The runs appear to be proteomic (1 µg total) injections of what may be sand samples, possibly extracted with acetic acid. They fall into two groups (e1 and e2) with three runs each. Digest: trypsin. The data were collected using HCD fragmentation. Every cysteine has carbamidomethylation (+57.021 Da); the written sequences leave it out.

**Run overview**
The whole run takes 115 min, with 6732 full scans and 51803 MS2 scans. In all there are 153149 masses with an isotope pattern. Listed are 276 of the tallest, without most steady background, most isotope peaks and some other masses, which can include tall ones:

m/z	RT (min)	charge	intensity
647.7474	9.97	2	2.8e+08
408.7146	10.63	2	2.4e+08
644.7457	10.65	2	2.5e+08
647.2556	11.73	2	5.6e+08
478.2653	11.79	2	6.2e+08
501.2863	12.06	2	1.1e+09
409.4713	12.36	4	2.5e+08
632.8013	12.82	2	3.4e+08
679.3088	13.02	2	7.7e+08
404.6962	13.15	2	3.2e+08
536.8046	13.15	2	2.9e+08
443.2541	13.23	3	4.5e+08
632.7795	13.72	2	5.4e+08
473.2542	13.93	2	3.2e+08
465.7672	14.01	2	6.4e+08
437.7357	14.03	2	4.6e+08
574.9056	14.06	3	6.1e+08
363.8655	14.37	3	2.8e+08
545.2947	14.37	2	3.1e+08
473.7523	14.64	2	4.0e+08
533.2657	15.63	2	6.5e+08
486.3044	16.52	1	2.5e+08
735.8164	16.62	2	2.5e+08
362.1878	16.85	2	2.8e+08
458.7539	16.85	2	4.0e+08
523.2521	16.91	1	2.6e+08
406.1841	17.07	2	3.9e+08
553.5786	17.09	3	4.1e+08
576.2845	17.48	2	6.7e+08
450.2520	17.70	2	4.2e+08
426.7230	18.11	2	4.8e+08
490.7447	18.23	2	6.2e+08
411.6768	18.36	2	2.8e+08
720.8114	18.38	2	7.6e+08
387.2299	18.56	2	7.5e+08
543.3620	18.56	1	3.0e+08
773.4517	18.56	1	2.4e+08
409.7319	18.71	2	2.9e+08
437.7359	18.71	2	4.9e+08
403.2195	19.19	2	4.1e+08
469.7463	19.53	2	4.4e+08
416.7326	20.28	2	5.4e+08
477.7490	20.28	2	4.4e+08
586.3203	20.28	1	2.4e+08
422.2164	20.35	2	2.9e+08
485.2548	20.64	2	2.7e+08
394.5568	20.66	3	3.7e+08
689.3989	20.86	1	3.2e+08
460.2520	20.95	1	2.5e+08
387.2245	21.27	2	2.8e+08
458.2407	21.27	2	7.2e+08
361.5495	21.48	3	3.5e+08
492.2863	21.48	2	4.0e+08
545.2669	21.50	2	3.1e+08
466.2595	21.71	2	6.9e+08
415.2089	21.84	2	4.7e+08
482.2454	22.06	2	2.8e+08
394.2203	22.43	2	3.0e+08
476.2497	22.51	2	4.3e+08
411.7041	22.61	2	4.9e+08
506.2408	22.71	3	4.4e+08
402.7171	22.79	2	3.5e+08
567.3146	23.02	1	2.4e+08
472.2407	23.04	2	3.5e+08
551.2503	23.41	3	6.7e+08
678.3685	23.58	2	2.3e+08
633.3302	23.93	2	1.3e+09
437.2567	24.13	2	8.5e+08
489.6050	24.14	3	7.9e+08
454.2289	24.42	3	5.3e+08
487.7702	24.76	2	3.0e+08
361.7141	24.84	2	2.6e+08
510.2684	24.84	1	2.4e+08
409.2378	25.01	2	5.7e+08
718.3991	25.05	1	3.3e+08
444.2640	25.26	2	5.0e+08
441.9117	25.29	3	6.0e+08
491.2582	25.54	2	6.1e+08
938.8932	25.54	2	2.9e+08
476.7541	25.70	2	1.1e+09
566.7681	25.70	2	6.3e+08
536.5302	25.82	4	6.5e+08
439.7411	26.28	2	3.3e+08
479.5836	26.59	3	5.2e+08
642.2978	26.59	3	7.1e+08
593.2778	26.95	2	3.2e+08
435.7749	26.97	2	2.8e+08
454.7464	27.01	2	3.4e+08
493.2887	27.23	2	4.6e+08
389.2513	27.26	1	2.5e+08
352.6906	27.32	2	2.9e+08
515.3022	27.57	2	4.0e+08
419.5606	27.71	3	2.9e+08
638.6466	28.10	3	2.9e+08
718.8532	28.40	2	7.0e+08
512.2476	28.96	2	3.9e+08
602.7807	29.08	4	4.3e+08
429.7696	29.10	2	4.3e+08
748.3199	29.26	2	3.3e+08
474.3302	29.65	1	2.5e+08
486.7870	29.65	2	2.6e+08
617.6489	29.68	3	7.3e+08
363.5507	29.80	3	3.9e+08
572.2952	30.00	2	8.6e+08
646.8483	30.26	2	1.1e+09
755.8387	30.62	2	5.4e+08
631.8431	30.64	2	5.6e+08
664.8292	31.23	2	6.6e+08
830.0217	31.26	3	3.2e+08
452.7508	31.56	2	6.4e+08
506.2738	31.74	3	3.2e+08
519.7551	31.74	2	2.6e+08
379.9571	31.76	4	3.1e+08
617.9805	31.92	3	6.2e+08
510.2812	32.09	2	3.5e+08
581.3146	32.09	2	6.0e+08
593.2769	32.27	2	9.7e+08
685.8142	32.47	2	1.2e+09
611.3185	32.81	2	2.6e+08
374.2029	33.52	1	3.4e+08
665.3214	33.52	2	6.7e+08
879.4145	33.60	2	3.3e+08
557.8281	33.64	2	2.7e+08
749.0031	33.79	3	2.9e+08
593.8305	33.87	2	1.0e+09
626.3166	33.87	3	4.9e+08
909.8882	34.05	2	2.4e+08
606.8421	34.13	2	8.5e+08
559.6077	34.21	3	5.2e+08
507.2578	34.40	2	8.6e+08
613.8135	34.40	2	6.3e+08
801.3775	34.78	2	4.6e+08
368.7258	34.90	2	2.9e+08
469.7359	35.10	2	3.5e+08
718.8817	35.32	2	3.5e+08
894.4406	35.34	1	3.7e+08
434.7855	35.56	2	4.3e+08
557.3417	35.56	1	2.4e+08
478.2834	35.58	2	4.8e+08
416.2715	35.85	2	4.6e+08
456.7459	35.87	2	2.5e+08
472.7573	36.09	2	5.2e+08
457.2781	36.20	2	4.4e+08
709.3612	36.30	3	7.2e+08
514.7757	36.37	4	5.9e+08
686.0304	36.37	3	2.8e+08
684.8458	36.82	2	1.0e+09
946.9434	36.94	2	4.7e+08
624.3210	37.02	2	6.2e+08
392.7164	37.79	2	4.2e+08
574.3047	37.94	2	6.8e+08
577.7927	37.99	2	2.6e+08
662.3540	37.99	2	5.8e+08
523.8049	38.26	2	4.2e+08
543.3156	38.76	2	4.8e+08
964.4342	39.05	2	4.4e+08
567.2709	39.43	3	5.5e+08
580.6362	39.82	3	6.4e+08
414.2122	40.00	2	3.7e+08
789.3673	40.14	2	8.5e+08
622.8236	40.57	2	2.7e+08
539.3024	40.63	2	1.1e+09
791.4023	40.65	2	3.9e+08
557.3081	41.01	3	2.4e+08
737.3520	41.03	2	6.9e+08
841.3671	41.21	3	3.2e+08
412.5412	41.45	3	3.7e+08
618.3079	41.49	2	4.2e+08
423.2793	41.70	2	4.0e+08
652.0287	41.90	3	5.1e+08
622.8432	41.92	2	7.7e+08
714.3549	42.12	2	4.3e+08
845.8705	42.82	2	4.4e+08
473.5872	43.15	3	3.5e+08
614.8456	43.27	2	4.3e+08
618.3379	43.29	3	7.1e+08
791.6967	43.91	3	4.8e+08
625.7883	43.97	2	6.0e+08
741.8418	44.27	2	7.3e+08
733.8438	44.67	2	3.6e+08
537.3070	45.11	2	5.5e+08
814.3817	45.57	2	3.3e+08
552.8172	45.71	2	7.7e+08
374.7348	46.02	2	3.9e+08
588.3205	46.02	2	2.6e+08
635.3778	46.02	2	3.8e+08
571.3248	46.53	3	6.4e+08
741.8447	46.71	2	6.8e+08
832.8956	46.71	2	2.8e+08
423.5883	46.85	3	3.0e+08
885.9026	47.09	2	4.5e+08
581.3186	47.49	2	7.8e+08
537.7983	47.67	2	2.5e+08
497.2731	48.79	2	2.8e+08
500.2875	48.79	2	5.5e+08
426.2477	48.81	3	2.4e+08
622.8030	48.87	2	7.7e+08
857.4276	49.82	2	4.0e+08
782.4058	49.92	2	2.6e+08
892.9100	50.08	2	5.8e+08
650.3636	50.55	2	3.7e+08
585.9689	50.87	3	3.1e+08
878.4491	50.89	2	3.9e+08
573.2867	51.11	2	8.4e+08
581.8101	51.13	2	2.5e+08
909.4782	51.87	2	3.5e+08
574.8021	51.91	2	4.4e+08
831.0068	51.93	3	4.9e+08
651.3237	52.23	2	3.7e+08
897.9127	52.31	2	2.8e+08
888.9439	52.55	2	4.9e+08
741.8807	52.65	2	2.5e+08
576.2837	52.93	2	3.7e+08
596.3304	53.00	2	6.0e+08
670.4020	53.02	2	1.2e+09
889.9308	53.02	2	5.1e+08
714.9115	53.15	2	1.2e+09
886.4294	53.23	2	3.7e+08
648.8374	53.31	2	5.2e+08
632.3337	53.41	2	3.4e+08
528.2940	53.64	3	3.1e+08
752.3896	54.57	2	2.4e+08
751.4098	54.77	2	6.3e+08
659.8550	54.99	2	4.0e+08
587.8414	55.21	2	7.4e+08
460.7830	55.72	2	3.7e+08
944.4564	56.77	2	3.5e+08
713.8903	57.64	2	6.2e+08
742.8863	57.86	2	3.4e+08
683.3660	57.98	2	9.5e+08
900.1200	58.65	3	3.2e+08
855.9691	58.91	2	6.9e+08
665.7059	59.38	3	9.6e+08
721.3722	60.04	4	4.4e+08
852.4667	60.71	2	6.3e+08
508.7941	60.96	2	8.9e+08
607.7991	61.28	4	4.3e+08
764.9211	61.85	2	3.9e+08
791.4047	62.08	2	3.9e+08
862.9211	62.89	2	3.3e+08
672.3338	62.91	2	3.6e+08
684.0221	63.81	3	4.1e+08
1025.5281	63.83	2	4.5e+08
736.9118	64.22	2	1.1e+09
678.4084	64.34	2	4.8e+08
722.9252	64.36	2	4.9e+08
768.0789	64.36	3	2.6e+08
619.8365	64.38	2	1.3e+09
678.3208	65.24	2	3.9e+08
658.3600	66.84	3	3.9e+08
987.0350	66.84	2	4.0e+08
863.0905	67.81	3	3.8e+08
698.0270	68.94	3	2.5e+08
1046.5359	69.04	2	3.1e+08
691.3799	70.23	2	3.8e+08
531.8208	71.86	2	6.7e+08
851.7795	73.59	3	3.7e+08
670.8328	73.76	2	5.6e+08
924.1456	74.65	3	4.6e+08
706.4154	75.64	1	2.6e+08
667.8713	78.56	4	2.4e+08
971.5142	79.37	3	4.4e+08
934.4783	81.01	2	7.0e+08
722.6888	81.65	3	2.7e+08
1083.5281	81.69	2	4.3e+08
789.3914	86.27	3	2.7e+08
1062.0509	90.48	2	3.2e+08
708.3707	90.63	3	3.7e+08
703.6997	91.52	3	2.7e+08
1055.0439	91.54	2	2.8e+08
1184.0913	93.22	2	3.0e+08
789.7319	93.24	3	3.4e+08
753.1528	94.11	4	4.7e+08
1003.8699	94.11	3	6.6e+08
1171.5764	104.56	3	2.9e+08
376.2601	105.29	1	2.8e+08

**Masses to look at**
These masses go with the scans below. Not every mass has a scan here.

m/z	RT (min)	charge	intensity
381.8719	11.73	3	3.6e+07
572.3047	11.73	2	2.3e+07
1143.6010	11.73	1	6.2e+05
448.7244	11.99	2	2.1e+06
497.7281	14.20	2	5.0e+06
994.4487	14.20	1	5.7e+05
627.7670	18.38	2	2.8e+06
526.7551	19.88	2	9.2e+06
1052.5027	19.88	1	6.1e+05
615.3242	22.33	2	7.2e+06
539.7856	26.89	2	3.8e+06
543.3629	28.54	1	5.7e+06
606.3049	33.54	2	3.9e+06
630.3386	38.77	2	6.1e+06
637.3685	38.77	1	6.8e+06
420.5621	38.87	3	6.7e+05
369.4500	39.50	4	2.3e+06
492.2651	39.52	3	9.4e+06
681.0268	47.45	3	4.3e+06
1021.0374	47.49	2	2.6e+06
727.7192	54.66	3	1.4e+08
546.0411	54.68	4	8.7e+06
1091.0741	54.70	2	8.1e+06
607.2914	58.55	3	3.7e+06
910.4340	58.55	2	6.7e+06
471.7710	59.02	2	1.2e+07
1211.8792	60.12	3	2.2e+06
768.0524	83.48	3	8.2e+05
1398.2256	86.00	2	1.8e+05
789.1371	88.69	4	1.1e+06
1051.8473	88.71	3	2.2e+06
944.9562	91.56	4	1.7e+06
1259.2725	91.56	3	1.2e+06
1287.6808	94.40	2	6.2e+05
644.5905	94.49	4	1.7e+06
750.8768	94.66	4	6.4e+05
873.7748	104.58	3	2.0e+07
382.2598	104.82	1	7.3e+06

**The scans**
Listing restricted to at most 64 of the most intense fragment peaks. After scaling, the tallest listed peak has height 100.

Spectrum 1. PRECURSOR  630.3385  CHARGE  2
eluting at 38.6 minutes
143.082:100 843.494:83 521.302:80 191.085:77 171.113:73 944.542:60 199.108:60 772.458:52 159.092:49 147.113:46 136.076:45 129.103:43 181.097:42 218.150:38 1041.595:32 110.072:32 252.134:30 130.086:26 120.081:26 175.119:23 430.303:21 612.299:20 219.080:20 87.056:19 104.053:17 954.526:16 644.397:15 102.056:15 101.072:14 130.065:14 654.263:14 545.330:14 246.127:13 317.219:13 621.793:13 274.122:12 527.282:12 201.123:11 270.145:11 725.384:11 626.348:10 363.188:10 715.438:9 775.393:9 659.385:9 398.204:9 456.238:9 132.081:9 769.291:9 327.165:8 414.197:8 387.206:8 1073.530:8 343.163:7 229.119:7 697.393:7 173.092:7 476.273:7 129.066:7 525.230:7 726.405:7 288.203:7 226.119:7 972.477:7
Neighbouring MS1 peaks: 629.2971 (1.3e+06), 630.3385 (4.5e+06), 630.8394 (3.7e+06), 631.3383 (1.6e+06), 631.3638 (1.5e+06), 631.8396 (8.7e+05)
First choice: SMPTAGAVDLVAK [very high]
Fragment assignments: internal AG-CO 101.07; imm(M) 104.05; internal AG 129.07; y1-H2O 129.10; y1-NH3 130.09; y1 147.11; internal AV 171.11; internal TA 173.09; internal PT-H2O 181.10; a2 191.09; internal PT 199.11; y2-NH3 201.12; y2 218.15; b2 219.08; internal DL 229.12; internal PTA-H2O 252.13; internal PTA 270.15; y3 317.22; internal PTAG 327.17; internal GAVD 343.16; internal PTAGA 398.20; y4 430.30; y11(2+) 521.30; y5 545.33; y6 644.40; y7 715.44; y8 772.46; y9 843.49; y10 944.54; y11 1041.60

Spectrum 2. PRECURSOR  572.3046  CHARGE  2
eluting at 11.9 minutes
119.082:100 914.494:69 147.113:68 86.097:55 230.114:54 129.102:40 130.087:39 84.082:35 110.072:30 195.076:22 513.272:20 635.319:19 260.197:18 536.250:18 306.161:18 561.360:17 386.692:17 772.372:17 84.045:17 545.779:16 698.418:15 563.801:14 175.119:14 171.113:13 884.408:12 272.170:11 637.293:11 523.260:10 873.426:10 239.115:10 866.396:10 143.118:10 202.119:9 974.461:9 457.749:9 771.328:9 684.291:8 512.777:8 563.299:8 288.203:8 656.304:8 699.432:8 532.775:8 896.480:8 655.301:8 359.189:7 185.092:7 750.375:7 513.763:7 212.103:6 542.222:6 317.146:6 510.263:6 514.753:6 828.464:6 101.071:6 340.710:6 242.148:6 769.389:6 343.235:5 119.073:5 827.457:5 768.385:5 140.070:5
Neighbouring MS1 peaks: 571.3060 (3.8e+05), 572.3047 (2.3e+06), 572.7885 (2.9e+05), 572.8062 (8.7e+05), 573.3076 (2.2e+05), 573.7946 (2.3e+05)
First choice: TQSEHTSLLK [very high]
Fragment assignments: imm(E-H2O) 84.05; imm(K-NH3) 84.08; imm(L/I) 86.10; imm(Q) 101.07; imm(H) 110.07; y1-H2O 129.10; y1-NH3 130.09; y1 147.11; a2 202.12; b2-H2O 212.10; b2 230.11; internal HT 239.12; y2 260.20; b3 317.15; y6-H2O(2+) 340.71; y8(2+) 457.75; y9-H2O(2+) 512.78; y9-NH3(2+) 513.27; y5 561.36; prec-H2O(2+) 563.30; a6 656.30; b6 684.29; y6 698.42; b7 771.33; y7 827.46; b8-H2O 866.40; b8 884.41; y8-H2O 896.48; y8 914.49

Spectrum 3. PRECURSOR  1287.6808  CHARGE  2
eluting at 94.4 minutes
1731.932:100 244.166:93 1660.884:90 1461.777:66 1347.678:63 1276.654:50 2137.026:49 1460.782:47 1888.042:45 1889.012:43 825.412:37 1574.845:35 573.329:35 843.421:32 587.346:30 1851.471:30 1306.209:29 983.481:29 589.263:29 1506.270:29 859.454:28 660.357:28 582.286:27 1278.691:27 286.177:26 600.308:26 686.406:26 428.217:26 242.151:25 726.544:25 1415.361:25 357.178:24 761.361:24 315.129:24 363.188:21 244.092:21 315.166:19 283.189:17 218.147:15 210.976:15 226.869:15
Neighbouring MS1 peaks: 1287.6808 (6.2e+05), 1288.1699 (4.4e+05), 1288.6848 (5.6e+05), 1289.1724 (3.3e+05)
First choice: TALQDASGVASLLATTECVVTEIPK [high]
Fragment assignments: internal LQ 242.15; internal QD 244.09; y2 244.17; b3 286.18; internal ASGV 315.17; internal LQD 357.18; internal ALQD 428.22; b6-H2O 582.29; y5 587.35; b6 600.31; y6 686.41; b9-H2O 825.41; b9 843.42; b11-H2O 983.48; y11 1276.65; y12 1347.68; y13 1460.78; y13+i 1461.78; y15 1660.88; y16 1731.93; y18 1888.04

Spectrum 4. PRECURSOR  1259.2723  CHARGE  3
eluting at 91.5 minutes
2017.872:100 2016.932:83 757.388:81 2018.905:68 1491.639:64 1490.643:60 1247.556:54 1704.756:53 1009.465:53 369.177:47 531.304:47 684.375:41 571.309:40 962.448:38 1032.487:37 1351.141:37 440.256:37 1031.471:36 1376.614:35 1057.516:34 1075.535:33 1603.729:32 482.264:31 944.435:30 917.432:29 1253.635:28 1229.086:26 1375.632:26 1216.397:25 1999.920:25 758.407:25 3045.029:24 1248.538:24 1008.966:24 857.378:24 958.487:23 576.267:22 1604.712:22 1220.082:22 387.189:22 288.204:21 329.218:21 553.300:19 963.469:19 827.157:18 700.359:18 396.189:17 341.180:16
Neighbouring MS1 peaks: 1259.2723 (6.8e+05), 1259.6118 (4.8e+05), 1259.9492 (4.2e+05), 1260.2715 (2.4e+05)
First choice: DLGTIAFEDIPFPTLQ(deam)PSQTIDQSENCPEGWIR [low]; DLGTIAFEDIPFPTLQPSQTIDQSENCPEGWIR isolated at M+1 [very low]; DLGTIAFEDIPFPTLQPSQ(deam)TIDQSENCPEGWIR [very low]
Fragment assignments (first sequence): y2 288.20; b4-H2O 369.18; b4 387.19; b5-H2O 482.26; y4 531.30; b6-H2O 553.30; b6 571.31; b7-H2O 700.36; y6 757.39; y7 917.43; b9-H2O 944.44; b9 962.45; y17(2+) 1008.97; y17(2+)+i 1009.47; y8 1031.47; b10-H2O 1057.52; b10 1075.54; y21-H2O(2+) 1220.08; y21(2+) 1229.09; y10 1247.56; y23(2+) 1351.14; y11 1375.63; y12 1490.64; y12+i 1491.64; y13 1603.73; y14 1704.76; y17-NH3 1999.92; y17 2016.93

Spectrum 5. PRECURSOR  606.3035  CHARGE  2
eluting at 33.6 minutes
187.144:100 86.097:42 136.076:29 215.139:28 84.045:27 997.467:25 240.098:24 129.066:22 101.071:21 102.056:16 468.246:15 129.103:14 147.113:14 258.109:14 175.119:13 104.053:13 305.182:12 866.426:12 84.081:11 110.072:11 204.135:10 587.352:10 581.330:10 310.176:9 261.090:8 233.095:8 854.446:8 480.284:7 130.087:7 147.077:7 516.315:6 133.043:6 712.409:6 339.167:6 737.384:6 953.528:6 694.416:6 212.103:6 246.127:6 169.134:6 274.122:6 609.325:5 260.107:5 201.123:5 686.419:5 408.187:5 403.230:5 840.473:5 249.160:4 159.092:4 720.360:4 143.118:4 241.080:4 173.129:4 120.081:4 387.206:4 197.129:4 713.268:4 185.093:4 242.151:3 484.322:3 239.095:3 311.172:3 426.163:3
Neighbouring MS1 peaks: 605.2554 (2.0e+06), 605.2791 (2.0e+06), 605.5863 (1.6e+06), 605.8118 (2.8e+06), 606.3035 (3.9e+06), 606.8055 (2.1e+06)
First choice: TLMEQEGLYK [very high]
Fragment assignments: imm(E-H2O) 84.05; imm(K-NH3) 84.08; imm(L/I) 86.10; imm(Q) 101.07; imm(E) 102.06; imm(M) 104.05; y1-H2O 129.10; y1-NH3 130.09; imm(Y) 136.08; y1 147.11; a2 187.14; b2-H2O 197.13; b2 215.14; internal ME-CO 233.10; internal EQ-H2O 240.10; internal EQ 258.11; internal ME 261.09; y2 310.18; y4 480.28; y5 609.33; y6-NH3 720.36; y6 737.38; y7 866.43; y8 997.47

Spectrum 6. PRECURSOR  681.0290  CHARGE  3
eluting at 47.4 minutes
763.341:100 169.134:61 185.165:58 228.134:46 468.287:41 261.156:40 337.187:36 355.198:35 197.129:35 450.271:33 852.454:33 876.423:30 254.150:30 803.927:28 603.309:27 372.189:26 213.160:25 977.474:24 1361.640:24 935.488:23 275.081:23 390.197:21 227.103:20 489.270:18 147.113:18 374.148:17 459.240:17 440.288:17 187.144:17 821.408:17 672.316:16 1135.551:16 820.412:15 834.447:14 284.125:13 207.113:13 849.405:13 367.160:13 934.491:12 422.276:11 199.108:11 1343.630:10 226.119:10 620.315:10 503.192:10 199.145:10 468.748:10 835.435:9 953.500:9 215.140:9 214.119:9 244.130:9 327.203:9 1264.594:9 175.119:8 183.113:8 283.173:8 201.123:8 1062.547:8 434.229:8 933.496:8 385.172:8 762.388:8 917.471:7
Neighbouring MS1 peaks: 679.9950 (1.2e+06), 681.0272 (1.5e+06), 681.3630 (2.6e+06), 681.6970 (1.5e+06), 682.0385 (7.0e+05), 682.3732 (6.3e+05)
First choice: IVPVGTLPEGTTICNVENK [very high]
Fragment assignments: y1 147.11; a2 185.17; b2 213.16; y2-NH3 244.13; internal PVG 254.15; y2 261.16; internal PEG 284.13; internal PVGT 355.20; y3-H2O 372.19; internal CNV 374.15; internal PEGT 385.17; y3 390.20; y4 489.27; internal CNVE 503.19; y5 603.31; y12-H2O(2+) 672.32; y6 763.34; y7 876.42; y8 977.47; y10 1135.55; y11 1264.59; y12-H2O 1343.63; y12 1361.64

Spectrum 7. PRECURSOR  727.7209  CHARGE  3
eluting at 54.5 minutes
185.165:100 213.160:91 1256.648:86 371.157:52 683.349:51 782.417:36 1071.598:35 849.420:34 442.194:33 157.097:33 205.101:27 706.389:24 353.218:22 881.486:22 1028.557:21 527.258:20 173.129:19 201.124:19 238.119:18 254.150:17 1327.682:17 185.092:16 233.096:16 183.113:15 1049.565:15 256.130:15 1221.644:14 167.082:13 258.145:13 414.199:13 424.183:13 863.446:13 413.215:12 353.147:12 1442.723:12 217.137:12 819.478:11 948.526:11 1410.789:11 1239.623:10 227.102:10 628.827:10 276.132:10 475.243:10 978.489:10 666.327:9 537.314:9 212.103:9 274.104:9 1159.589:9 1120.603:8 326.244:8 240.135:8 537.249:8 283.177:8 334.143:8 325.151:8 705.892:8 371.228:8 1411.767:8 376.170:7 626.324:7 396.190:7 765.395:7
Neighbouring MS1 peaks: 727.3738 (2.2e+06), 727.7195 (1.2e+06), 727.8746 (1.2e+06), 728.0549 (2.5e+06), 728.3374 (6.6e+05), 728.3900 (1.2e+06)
First choice: VIISAPSADAPMFVVGVNHEK [very high]
Fragment assignments: internal VG 157.10; internal PS-H2O 167.08; internal IS-CO 173.13; internal IS-H2O 183.11; internal PS 185.09; a2 185.17; internal IS 201.12; b2 213.16; internal SAP-H2O 238.12; internal SAP 256.13; y2-H2O 258.15; internal SAD 274.10; b3 326.24; internal PSAD 371.16; internal PMF 376.17; y3-NH3 396.19; y3 413.22; internal PSADA 442.19; y4 527.26; y5 626.32; y11(2+) 628.83; y6-NH3 666.33; y6 683.35; y7-NH3 765.40; y7 782.42; y16(2+) 849.42; y8 881.49; y9 1028.56; y10 1159.59; y11-NH3 1239.62; y11 1256.65; y12 1327.68; y13 1442.72

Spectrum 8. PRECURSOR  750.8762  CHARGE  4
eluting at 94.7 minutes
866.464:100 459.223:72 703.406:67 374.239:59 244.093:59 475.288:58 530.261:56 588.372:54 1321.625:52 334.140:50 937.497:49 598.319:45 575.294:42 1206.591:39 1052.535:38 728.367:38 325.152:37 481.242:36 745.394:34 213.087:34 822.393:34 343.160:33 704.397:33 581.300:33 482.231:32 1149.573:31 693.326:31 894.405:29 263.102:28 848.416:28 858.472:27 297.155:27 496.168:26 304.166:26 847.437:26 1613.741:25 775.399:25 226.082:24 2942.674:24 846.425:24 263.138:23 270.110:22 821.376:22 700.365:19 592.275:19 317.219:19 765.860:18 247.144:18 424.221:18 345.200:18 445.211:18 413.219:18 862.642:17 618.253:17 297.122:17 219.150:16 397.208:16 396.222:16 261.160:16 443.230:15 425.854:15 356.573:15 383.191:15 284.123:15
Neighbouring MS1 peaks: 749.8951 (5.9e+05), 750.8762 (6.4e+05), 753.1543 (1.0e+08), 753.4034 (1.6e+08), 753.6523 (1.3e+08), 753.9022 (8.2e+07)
First choice: ENVVGVFLPVFDAYQDGPDAYDLTGLGK isolated at M+1 [very high]
Fragment assignments: internal PD 213.09; internal VF-CO 219.15; b2-H2O 226.08; b2 244.09; internal VF 247.14; internal FL 261.16; internal FD 263.10; internal DGP 270.11; internal PDA 284.12; internal GVF 304.17; y3 317.22; b3-H2O 325.15; internal FDA 334.14; b3 343.16; y4 374.24; b4-H2O 424.22; internal PVFD 459.22; y5 475.29; b5-H2O 481.24; b5-NH3 482.23; internal PVFDA 530.26; y11(2+) 575.29; b6-NH3 581.30; y6 588.37; b6 598.32; internal PVFDAY 693.33; y7 703.41; b7-NH3 728.37; b7 745.39; b8 858.47; y8 866.46; y9 937.50; y10 1052.54; y11 1149.57; y12 1206.59; y13 1321.63

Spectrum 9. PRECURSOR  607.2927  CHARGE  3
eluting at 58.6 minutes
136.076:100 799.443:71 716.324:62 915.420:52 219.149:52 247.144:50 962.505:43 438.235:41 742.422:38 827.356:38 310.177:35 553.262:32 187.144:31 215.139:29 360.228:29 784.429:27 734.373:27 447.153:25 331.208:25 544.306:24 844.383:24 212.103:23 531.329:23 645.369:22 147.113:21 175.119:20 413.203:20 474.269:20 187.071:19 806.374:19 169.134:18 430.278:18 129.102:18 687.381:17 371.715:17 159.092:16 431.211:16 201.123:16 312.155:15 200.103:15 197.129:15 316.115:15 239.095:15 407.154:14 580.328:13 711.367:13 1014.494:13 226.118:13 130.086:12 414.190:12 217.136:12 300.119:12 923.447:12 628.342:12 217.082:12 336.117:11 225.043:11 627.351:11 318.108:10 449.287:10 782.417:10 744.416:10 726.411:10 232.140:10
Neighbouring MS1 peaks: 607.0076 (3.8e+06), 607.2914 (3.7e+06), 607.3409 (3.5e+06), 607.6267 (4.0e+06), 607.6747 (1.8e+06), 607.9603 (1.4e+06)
First choice: VFLMGEEVAQYDGAYK [very high]
Fragment assignments: y1-H2O 129.10; y1-NH3 130.09; imm(Y) 136.08; y1 147.11; a2 219.15; b2 247.14; y2 310.18; internal GEE 316.12; internal YDG 336.12; b3 360.23; internal QYD 407.15; y4 438.24; internal MGEE 447.15; y5 553.26; y6 716.32; b7 806.37; y7-NH3 827.36; y7 844.38; y8 915.42; y9 1014.49
Probable second peptide in the scan: LTDTLVTLYGPNTVVGR [z=3] - y1 175.12; b2 215.14; y2 232.14; y3 331.21; y4 430.28; b4 431.21; y5 531.33; y6 645.37; y7 742.42; b7 744.42; y8 799.44; y9 962.51

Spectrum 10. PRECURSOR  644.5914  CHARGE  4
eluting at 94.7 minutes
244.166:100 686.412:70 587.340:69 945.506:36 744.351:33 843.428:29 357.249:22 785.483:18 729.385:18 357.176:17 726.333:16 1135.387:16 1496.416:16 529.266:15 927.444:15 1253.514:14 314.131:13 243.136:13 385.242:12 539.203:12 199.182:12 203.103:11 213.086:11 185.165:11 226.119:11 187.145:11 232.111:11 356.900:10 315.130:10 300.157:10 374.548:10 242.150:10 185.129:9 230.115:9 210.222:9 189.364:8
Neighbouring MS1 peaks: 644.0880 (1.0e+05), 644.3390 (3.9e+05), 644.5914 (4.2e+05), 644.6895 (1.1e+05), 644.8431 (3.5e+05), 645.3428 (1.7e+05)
First choice: TALQDASGVASLLATTECVVTEIPK isolated at M+1 [high]
Fragment assignments: internal AL 185.13; internal TT 203.10; internal LQ 242.15; internal EI 243.14; y2 244.17; internal QDA 315.13; internal LQD 357.18; y3 357.25; internal ASLL 385.24; b5 529.27; y5 587.34; y6 686.41; b8-H2O 726.33; b8 744.35; y7 785.48; b9 843.43; y8 945.51

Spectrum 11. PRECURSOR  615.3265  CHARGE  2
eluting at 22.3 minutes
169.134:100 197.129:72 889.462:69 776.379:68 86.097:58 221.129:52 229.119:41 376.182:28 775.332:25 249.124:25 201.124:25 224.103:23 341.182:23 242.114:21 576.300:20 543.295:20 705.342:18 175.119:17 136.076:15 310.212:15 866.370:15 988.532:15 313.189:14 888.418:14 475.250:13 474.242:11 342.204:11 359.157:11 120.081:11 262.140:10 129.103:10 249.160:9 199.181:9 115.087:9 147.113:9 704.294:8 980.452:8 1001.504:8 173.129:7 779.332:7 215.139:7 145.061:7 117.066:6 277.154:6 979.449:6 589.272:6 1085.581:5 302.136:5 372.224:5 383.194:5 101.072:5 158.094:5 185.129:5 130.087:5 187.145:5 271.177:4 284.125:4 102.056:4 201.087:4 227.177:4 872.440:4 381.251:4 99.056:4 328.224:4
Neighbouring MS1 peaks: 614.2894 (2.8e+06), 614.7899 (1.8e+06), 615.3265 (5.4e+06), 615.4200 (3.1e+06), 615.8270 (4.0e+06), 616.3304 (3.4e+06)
First choice: GSPVIAETVNDK [very high]
Fragment assignments: imm(L/I) 86.10; imm(E) 102.06; a2 117.07; y1-H2O 129.10; y1-NH3 130.09; b2 145.06; y1 147.11; internal PV-CO 169.13; internal TV-CO 173.13; internal IA 185.13; internal PV 197.13; internal AE 201.09; internal TV 201.12; b3-H2O 224.10; b3 242.11; y2 262.14; internal AET-H2O 284.13; internal AET 302.14; internal PVI 310.21; a4 313.19; b4 341.18; y3-NH3 359.16; y3 376.18; internal PVIA 381.25; y4 475.25; y10(2+) 543.30; y5 576.30; y6 705.34; y7 776.38; y8-NH3 872.44; y8 889.46; y9 988.53; y10 1085.58

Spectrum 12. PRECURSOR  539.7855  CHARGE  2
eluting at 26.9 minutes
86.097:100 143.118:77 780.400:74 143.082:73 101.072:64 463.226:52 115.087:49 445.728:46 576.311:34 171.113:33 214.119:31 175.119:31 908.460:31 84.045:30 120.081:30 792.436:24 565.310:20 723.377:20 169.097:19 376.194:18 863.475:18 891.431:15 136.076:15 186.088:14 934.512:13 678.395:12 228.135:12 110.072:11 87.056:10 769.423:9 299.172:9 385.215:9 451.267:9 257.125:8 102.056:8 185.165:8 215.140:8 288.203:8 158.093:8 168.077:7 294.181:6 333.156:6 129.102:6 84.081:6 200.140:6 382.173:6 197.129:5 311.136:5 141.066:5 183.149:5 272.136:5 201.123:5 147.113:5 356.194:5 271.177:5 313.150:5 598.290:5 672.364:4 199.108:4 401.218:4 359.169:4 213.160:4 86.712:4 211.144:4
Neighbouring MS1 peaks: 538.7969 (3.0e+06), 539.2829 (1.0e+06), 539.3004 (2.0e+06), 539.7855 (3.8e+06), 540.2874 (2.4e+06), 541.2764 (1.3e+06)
First choice: AVQGFLSSNR [very high]
Fragment assignments: imm(Q-NH3) 84.05; imm(L/I) 86.10; imm(N) 87.06; imm(Q) 101.07; imm(F) 120.08; a2 143.12; y1-NH3 158.09; b2 171.11; y1 175.12; internal QG 186.09; internal VQ-CO 200.14; internal LS 201.12; internal VQ 228.14; a3 271.18; y2-NH3 272.14; b3 299.17; internal QGF 333.16; b4 356.19; y3-NH3 359.17; y3 376.19; y8-H2O(2+) 445.73; y4 463.23; y5 576.31; y6 723.38; y7 780.40; y8-NH3 891.43; y8 908.46

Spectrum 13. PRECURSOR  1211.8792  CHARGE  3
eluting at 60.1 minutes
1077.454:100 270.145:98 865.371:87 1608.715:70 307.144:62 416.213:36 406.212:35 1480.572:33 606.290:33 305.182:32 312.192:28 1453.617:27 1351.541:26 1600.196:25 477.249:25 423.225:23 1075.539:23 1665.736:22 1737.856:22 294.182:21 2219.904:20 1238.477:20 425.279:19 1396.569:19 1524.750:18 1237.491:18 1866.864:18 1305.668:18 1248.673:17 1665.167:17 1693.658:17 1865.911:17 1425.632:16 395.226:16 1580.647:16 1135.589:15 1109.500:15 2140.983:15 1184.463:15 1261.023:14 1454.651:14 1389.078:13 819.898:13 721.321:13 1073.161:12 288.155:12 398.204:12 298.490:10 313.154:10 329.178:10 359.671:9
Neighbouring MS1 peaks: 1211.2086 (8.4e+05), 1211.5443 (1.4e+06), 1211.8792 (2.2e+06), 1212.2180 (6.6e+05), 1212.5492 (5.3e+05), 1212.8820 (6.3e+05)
First choice: STVQPTLICLTAQHLCDNVENCPDGSDEAVCK isolated at M+2 [high]
Fragment assignments: b3-H2O 270.15; b3 288.16; internal PTL-H2O 294.18; y2 307.14; internal PTL 312.19; b4-H2O 398.20; y3 406.21; b4 416.21; internal PTLI 425.28; y4 477.25; y5 606.29; y6 721.32; y8 865.37; y10 1077.45; y11 1237.49; y12 1351.54; y24(2+) 1396.57; y13 1480.57; y28-NH3(2+) 1600.20; y28(2+) 1608.72; y15 1693.66

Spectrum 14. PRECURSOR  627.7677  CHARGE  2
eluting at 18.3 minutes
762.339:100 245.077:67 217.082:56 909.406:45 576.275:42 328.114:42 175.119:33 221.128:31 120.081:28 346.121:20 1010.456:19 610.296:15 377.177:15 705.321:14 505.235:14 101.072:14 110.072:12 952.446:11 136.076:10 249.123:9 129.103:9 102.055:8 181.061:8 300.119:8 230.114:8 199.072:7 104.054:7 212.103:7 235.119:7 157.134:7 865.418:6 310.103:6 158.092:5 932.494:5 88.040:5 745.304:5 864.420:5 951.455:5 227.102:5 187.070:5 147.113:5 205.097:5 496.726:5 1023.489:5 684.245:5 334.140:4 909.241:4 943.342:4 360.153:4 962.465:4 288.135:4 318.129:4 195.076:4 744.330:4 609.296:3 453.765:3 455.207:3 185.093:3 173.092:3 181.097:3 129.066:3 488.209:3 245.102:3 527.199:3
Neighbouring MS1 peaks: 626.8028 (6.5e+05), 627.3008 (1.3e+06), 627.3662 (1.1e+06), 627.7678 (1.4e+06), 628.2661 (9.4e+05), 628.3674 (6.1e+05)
First choice: DETFGEAQSDR [very high]
Fragment assignments: a1 88.04; imm(Q) 101.07; imm(E) 102.06; imm(F) 120.08; y1-NH3 158.09; y1 175.12; internal GE 187.07; internal FG 205.10; a2 217.08; internal TF-CO 221.13; b2 245.08; internal TF 249.12; a3 318.13; b3-H2O 328.11; internal FGE 334.14; b3 346.12; y3-NH3 360.15; y3 377.18; y8(2+) 455.21; y4-NH3 488.21; y9-H2O(2+) 496.73; y4 505.24; y5 576.28; y6 705.32; y7-H2O 744.33; y7 762.34; y8 909.41; y9 1010.46

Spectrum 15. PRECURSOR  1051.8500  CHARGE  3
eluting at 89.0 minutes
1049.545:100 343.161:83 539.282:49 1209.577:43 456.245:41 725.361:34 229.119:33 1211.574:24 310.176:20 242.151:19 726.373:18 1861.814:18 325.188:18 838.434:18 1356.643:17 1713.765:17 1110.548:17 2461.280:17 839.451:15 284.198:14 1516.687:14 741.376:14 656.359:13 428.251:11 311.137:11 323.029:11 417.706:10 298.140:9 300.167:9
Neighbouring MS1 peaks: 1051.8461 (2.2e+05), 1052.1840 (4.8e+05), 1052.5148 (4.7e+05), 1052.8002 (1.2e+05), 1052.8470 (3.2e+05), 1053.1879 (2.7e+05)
First choice: DLNLVGELQGAALQTNCFCPNLWTQYK [high]
Fragment assignments: b2 229.12; internal LQ 242.15; y2 310.18; internal PNL 325.19; b3 343.16; a4 428.25; b4 456.25; y4 539.28; y5 725.36; b7 741.38; y8 1049.55; y9 1209.58; y10 1356.64; y11 1516.69; y13-H2O 1713.77

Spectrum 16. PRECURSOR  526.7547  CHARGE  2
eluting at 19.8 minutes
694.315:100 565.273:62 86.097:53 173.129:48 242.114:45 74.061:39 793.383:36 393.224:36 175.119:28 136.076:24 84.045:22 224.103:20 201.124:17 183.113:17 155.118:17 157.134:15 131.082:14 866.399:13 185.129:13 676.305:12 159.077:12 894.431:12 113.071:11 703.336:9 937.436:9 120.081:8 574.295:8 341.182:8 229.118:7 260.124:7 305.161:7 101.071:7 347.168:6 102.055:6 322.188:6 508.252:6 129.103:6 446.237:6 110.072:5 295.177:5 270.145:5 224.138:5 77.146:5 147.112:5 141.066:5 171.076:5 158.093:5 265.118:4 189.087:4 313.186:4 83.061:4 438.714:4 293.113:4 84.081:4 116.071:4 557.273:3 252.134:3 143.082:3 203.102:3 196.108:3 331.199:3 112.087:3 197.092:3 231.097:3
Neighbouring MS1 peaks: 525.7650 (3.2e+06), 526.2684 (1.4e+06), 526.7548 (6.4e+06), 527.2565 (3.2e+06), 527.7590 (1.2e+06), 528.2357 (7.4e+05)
First choice: ASTVEGDAFR [very high]
Fragment assignments: imm(T) 74.06; imm(E-H2O) 84.05; imm(E) 102.06; imm(R-NH3) 112.09; imm(F) 120.08; a2 131.08; b2-H2O 141.07; y1-NH3 158.09; b2 159.08; internal ST-H2O 171.08; internal TV-CO 173.13; y1 175.12; internal TV-H2O 183.11; internal ST 189.09; internal TV 201.12; internal VE 229.12; b3-H2O 242.11; b3 260.12; y2-NH3 305.16; y2 322.19; b4-H2O 341.18; y3 393.22; y8-H2O(2+) 438.71; y4 508.25; y5 565.27; y6-H2O 676.31; y6 694.32; y7 793.38; y8 894.43

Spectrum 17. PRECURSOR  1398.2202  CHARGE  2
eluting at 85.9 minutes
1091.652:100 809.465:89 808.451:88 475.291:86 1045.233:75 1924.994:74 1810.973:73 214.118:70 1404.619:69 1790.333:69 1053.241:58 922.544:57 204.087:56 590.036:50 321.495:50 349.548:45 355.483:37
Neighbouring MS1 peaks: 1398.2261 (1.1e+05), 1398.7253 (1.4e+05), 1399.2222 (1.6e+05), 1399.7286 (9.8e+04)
First choice: NVLETQSVDGGSTSDTIGLISFVQSLK [low]
Fragment assignments: b2 214.12; y4 475.29; y7 808.45; y10 1091.65; y19 1924.99

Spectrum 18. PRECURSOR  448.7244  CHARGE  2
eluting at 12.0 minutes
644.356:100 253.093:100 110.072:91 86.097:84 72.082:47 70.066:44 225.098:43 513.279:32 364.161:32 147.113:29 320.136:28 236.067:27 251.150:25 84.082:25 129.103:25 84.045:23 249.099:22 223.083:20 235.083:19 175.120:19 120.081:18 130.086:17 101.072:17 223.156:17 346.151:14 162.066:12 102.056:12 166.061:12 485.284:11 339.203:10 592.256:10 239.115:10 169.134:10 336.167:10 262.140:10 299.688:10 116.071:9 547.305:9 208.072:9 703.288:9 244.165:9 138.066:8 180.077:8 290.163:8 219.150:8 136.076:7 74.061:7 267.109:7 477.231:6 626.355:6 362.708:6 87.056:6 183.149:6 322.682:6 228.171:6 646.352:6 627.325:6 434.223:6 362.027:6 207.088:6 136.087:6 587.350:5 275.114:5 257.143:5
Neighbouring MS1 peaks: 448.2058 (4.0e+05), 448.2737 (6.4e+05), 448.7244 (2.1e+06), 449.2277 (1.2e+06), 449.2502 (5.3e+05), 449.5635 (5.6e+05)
First choice: DHPLQMR [high]
Fragment assignments: imm(P) 70.07; imm(Q-NH3) 84.05; imm(L/I) 86.10; imm(Q) 101.07; imm(H) 110.07; y1 175.12; a2 225.10; b2-H2O 235.08; b2 253.09; y5(2+) 322.68; internal PLQ 339.20; y3 434.22; y4 547.31; y5-NH3 627.33; y5 644.36

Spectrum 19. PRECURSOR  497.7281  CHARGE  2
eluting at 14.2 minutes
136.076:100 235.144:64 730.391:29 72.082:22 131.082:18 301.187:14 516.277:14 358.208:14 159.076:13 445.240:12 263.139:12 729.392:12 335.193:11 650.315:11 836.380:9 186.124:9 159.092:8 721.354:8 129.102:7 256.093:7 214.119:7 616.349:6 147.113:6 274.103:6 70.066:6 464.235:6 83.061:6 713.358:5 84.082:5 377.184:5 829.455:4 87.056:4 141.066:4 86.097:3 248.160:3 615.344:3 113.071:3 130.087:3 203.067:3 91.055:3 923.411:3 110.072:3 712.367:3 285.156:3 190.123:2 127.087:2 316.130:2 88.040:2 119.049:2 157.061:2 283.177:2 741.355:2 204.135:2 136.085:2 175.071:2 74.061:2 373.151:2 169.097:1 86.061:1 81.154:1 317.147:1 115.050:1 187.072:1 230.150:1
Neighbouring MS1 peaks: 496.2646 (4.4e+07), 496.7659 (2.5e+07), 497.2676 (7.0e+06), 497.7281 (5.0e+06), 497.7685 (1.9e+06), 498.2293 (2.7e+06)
First choice: ASDAWESTK [high]
Fragment assignments: imm(T) 74.06; imm(K-NH3) 84.08; imm(D) 88.04; y1-H2O 129.10; y1-NH3 130.09; a2 131.08; b2-H2O 141.07; y1 147.11; b2 159.08; imm(W) 159.09; y2-H2O 230.15; y2 248.16; b3-H2O 256.09; b3 274.10; y5-NH3(2+) 317.15; y3 335.19; internal DAW 373.15; y4 464.24; y5 650.32; y6 721.35; y7 836.38; y8 923.41
Probable second peptide in the scan: YVNVASGPGK [z=2] - y2 204.14; b2 263.14; y3 301.19; y4 358.21; b3 377.18; y5 445.24; y6 516.28; y7 615.34; y8 729.39

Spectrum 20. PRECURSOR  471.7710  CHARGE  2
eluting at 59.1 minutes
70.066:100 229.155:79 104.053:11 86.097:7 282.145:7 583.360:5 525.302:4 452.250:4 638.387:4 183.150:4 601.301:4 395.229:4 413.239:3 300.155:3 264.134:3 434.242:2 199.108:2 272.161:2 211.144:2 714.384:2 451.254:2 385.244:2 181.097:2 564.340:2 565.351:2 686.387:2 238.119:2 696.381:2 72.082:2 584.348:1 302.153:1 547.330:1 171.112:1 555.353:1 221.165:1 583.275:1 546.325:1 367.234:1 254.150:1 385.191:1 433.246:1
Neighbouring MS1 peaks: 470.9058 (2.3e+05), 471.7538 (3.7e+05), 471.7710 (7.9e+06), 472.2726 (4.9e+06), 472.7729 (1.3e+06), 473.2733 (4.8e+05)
First choice: no reliable match

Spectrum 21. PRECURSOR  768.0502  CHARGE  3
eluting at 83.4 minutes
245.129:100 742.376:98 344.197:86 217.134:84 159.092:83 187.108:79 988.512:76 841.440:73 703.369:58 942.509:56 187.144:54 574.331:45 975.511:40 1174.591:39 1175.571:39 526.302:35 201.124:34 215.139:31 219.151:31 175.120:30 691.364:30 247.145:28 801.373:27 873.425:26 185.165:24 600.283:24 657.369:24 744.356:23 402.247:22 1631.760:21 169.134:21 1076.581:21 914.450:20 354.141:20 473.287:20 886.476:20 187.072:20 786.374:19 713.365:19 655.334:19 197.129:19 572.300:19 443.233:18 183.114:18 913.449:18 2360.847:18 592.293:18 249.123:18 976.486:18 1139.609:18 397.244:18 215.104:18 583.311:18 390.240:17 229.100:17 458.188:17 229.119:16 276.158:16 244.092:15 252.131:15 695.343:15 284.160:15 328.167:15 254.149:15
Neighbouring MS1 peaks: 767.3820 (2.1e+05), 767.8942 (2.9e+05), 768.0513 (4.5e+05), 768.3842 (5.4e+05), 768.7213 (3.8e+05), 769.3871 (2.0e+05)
First choice: DVPFVIDGDGLWFVSEHIEK [high]
Fragment assignments: imm(W) 159.09; a2 187.11; b2 215.10; y2 276.16; a3 284.16; internal VPF 344.20; internal SEH 354.14; y4 526.30; y5 655.33; y6 742.38; y7 841.44; y16-H2O(2+) 913.45; y8 988.51; y9 1174.59; y14 1631.76

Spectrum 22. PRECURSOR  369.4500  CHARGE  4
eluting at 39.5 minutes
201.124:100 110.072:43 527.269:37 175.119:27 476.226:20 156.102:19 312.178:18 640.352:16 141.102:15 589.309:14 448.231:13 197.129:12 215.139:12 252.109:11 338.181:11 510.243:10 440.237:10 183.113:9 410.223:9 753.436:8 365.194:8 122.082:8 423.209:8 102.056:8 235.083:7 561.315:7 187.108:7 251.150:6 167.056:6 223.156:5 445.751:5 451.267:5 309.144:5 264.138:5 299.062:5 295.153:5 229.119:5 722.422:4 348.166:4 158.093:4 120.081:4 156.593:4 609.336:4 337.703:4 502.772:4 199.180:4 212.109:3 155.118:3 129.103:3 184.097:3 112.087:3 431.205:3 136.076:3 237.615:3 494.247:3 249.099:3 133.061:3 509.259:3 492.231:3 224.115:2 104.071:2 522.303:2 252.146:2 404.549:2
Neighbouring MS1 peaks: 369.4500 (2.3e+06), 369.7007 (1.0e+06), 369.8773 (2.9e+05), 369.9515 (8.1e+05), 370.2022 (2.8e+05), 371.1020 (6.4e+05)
First choice: DIELNHLISQHR [very high]
Fragment assignments: imm(E) 102.06; imm(H) 110.07; imm(R-NH3) 112.09; y2(2+) 156.59; y1-NH3 158.09; y1 175.12; a2 201.12; y3-NH3(2+) 212.11; internal HL-CO 223.16; internal NH-CO 224.12; b2 229.12; internal HL 251.15; internal NH 252.11; y4(2+) 264.14; y2-NH3 295.15; y2 312.18; prec-NH3(4+) 365.19; y3-NH3 423.21; y3 440.24; y7(2+) 445.75; internal HLIS 451.27; y8(2+) 502.77; y4-H2O 509.26; y4-NH3 510.24; y4 527.27; y5 640.35; y6 753.44

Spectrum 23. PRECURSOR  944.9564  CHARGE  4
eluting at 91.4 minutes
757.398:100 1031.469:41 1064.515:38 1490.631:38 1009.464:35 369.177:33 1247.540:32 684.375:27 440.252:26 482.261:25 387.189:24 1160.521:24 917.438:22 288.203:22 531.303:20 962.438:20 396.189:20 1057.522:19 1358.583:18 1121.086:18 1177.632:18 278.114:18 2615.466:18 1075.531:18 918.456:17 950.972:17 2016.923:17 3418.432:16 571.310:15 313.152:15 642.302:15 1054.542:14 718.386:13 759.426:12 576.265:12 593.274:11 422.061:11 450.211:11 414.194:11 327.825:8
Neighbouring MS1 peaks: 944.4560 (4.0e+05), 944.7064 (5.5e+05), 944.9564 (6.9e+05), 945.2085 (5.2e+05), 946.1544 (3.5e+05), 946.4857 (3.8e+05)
First choice: DLGTIAFEDIPFPTLQPSQTIDQSENCPEGWIR isolated at M+2 [moderate]; DLGTIAFEDIPFPTLQPSQ(deam)TIDQSENCPEGWIR isolated at M+1 [very low]
Fragment assignments (first sequence): y2 288.20; internal QPS 313.15; b4-H2O 369.18; b4 387.19; internal PTLQ 440.25; y7-H2O(2+) 450.21; b5-H2O 482.26; y4 531.30; b6 571.31; internal PFPTLQ 684.38; b7 718.39; y6 757.40; y7 917.44; b9 962.44; y8 1031.47; b10-H2O 1057.52; b10 1075.53; y9 1160.52; y10 1247.54; y11-NH3 1358.58; y12 1490.63; y17 2016.92

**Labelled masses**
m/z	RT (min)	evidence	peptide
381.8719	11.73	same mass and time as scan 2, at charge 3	TQSEHTSLLK
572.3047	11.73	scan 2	TQSEHTSLLK
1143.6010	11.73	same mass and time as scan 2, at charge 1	TQSEHTSLLK
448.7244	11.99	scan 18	DHPLQMR
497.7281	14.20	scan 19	ASDAWESTK
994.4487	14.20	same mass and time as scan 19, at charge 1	ASDAWESTK
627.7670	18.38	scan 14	DETFGEAQSDR
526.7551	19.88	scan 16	ASTVEGDAFR
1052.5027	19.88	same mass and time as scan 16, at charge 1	ASTVEGDAFR
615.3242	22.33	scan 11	GSPVIAETVNDK
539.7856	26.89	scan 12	AVQGFLSSNR
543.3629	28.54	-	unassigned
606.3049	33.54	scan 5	TLMEQEGLYK
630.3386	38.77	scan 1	SMPTAGAVDLVAK
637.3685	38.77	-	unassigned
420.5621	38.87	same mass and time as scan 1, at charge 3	SMPTAGAVDLVAK
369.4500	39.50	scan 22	DIELNHLISQHR
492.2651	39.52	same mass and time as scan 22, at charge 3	DIELNHLISQHR
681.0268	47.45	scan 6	IVPVGTLPEGTTICNVENK
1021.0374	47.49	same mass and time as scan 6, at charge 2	IVPVGTLPEGTTICNVENK
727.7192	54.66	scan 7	VIISAPSADAPMFVVGVNHEK
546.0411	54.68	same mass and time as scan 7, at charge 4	VIISAPSADAPMFVVGVNHEK
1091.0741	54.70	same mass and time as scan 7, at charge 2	VIISAPSADAPMFVVGVNHEK
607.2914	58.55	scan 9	VFLMGEEVAQYDGAYK
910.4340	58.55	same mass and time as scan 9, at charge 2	VFLMGEEVAQYDGAYK
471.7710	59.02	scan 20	unassigned
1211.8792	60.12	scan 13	STVQPTLICLTAQHLCDNVENCPDGSDEAVCK isolated at M+2
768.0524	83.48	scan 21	DVPFVIDGDGLWFVSEHIEK
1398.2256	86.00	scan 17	NVLETQSVDGGSTSDTIGLISFVQSLK (uncertain)
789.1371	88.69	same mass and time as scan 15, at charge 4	DLNLVGELQGAALQTNCFCPNLWTQYK
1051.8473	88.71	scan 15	DLNLVGELQGAALQTNCFCPNLWTQYK
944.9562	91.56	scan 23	DLGTIAFEDIPFPTLQPSQTIDQSENCPEGWIR isolated at M+2 (uncertain)
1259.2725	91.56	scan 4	DLGTIAFEDIPFPTLQ(deam)PSQTIDQSENCPEGWIR (modification uncertain)
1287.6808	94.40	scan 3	TALQDASGVASLLATTECVVTEIPK
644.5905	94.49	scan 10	TALQDASGVASLLATTECVVTEIPK isolated at M+1
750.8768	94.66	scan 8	ENVVGVFLPVFDAYQDGPDAYDLTGLGK isolated at M+1
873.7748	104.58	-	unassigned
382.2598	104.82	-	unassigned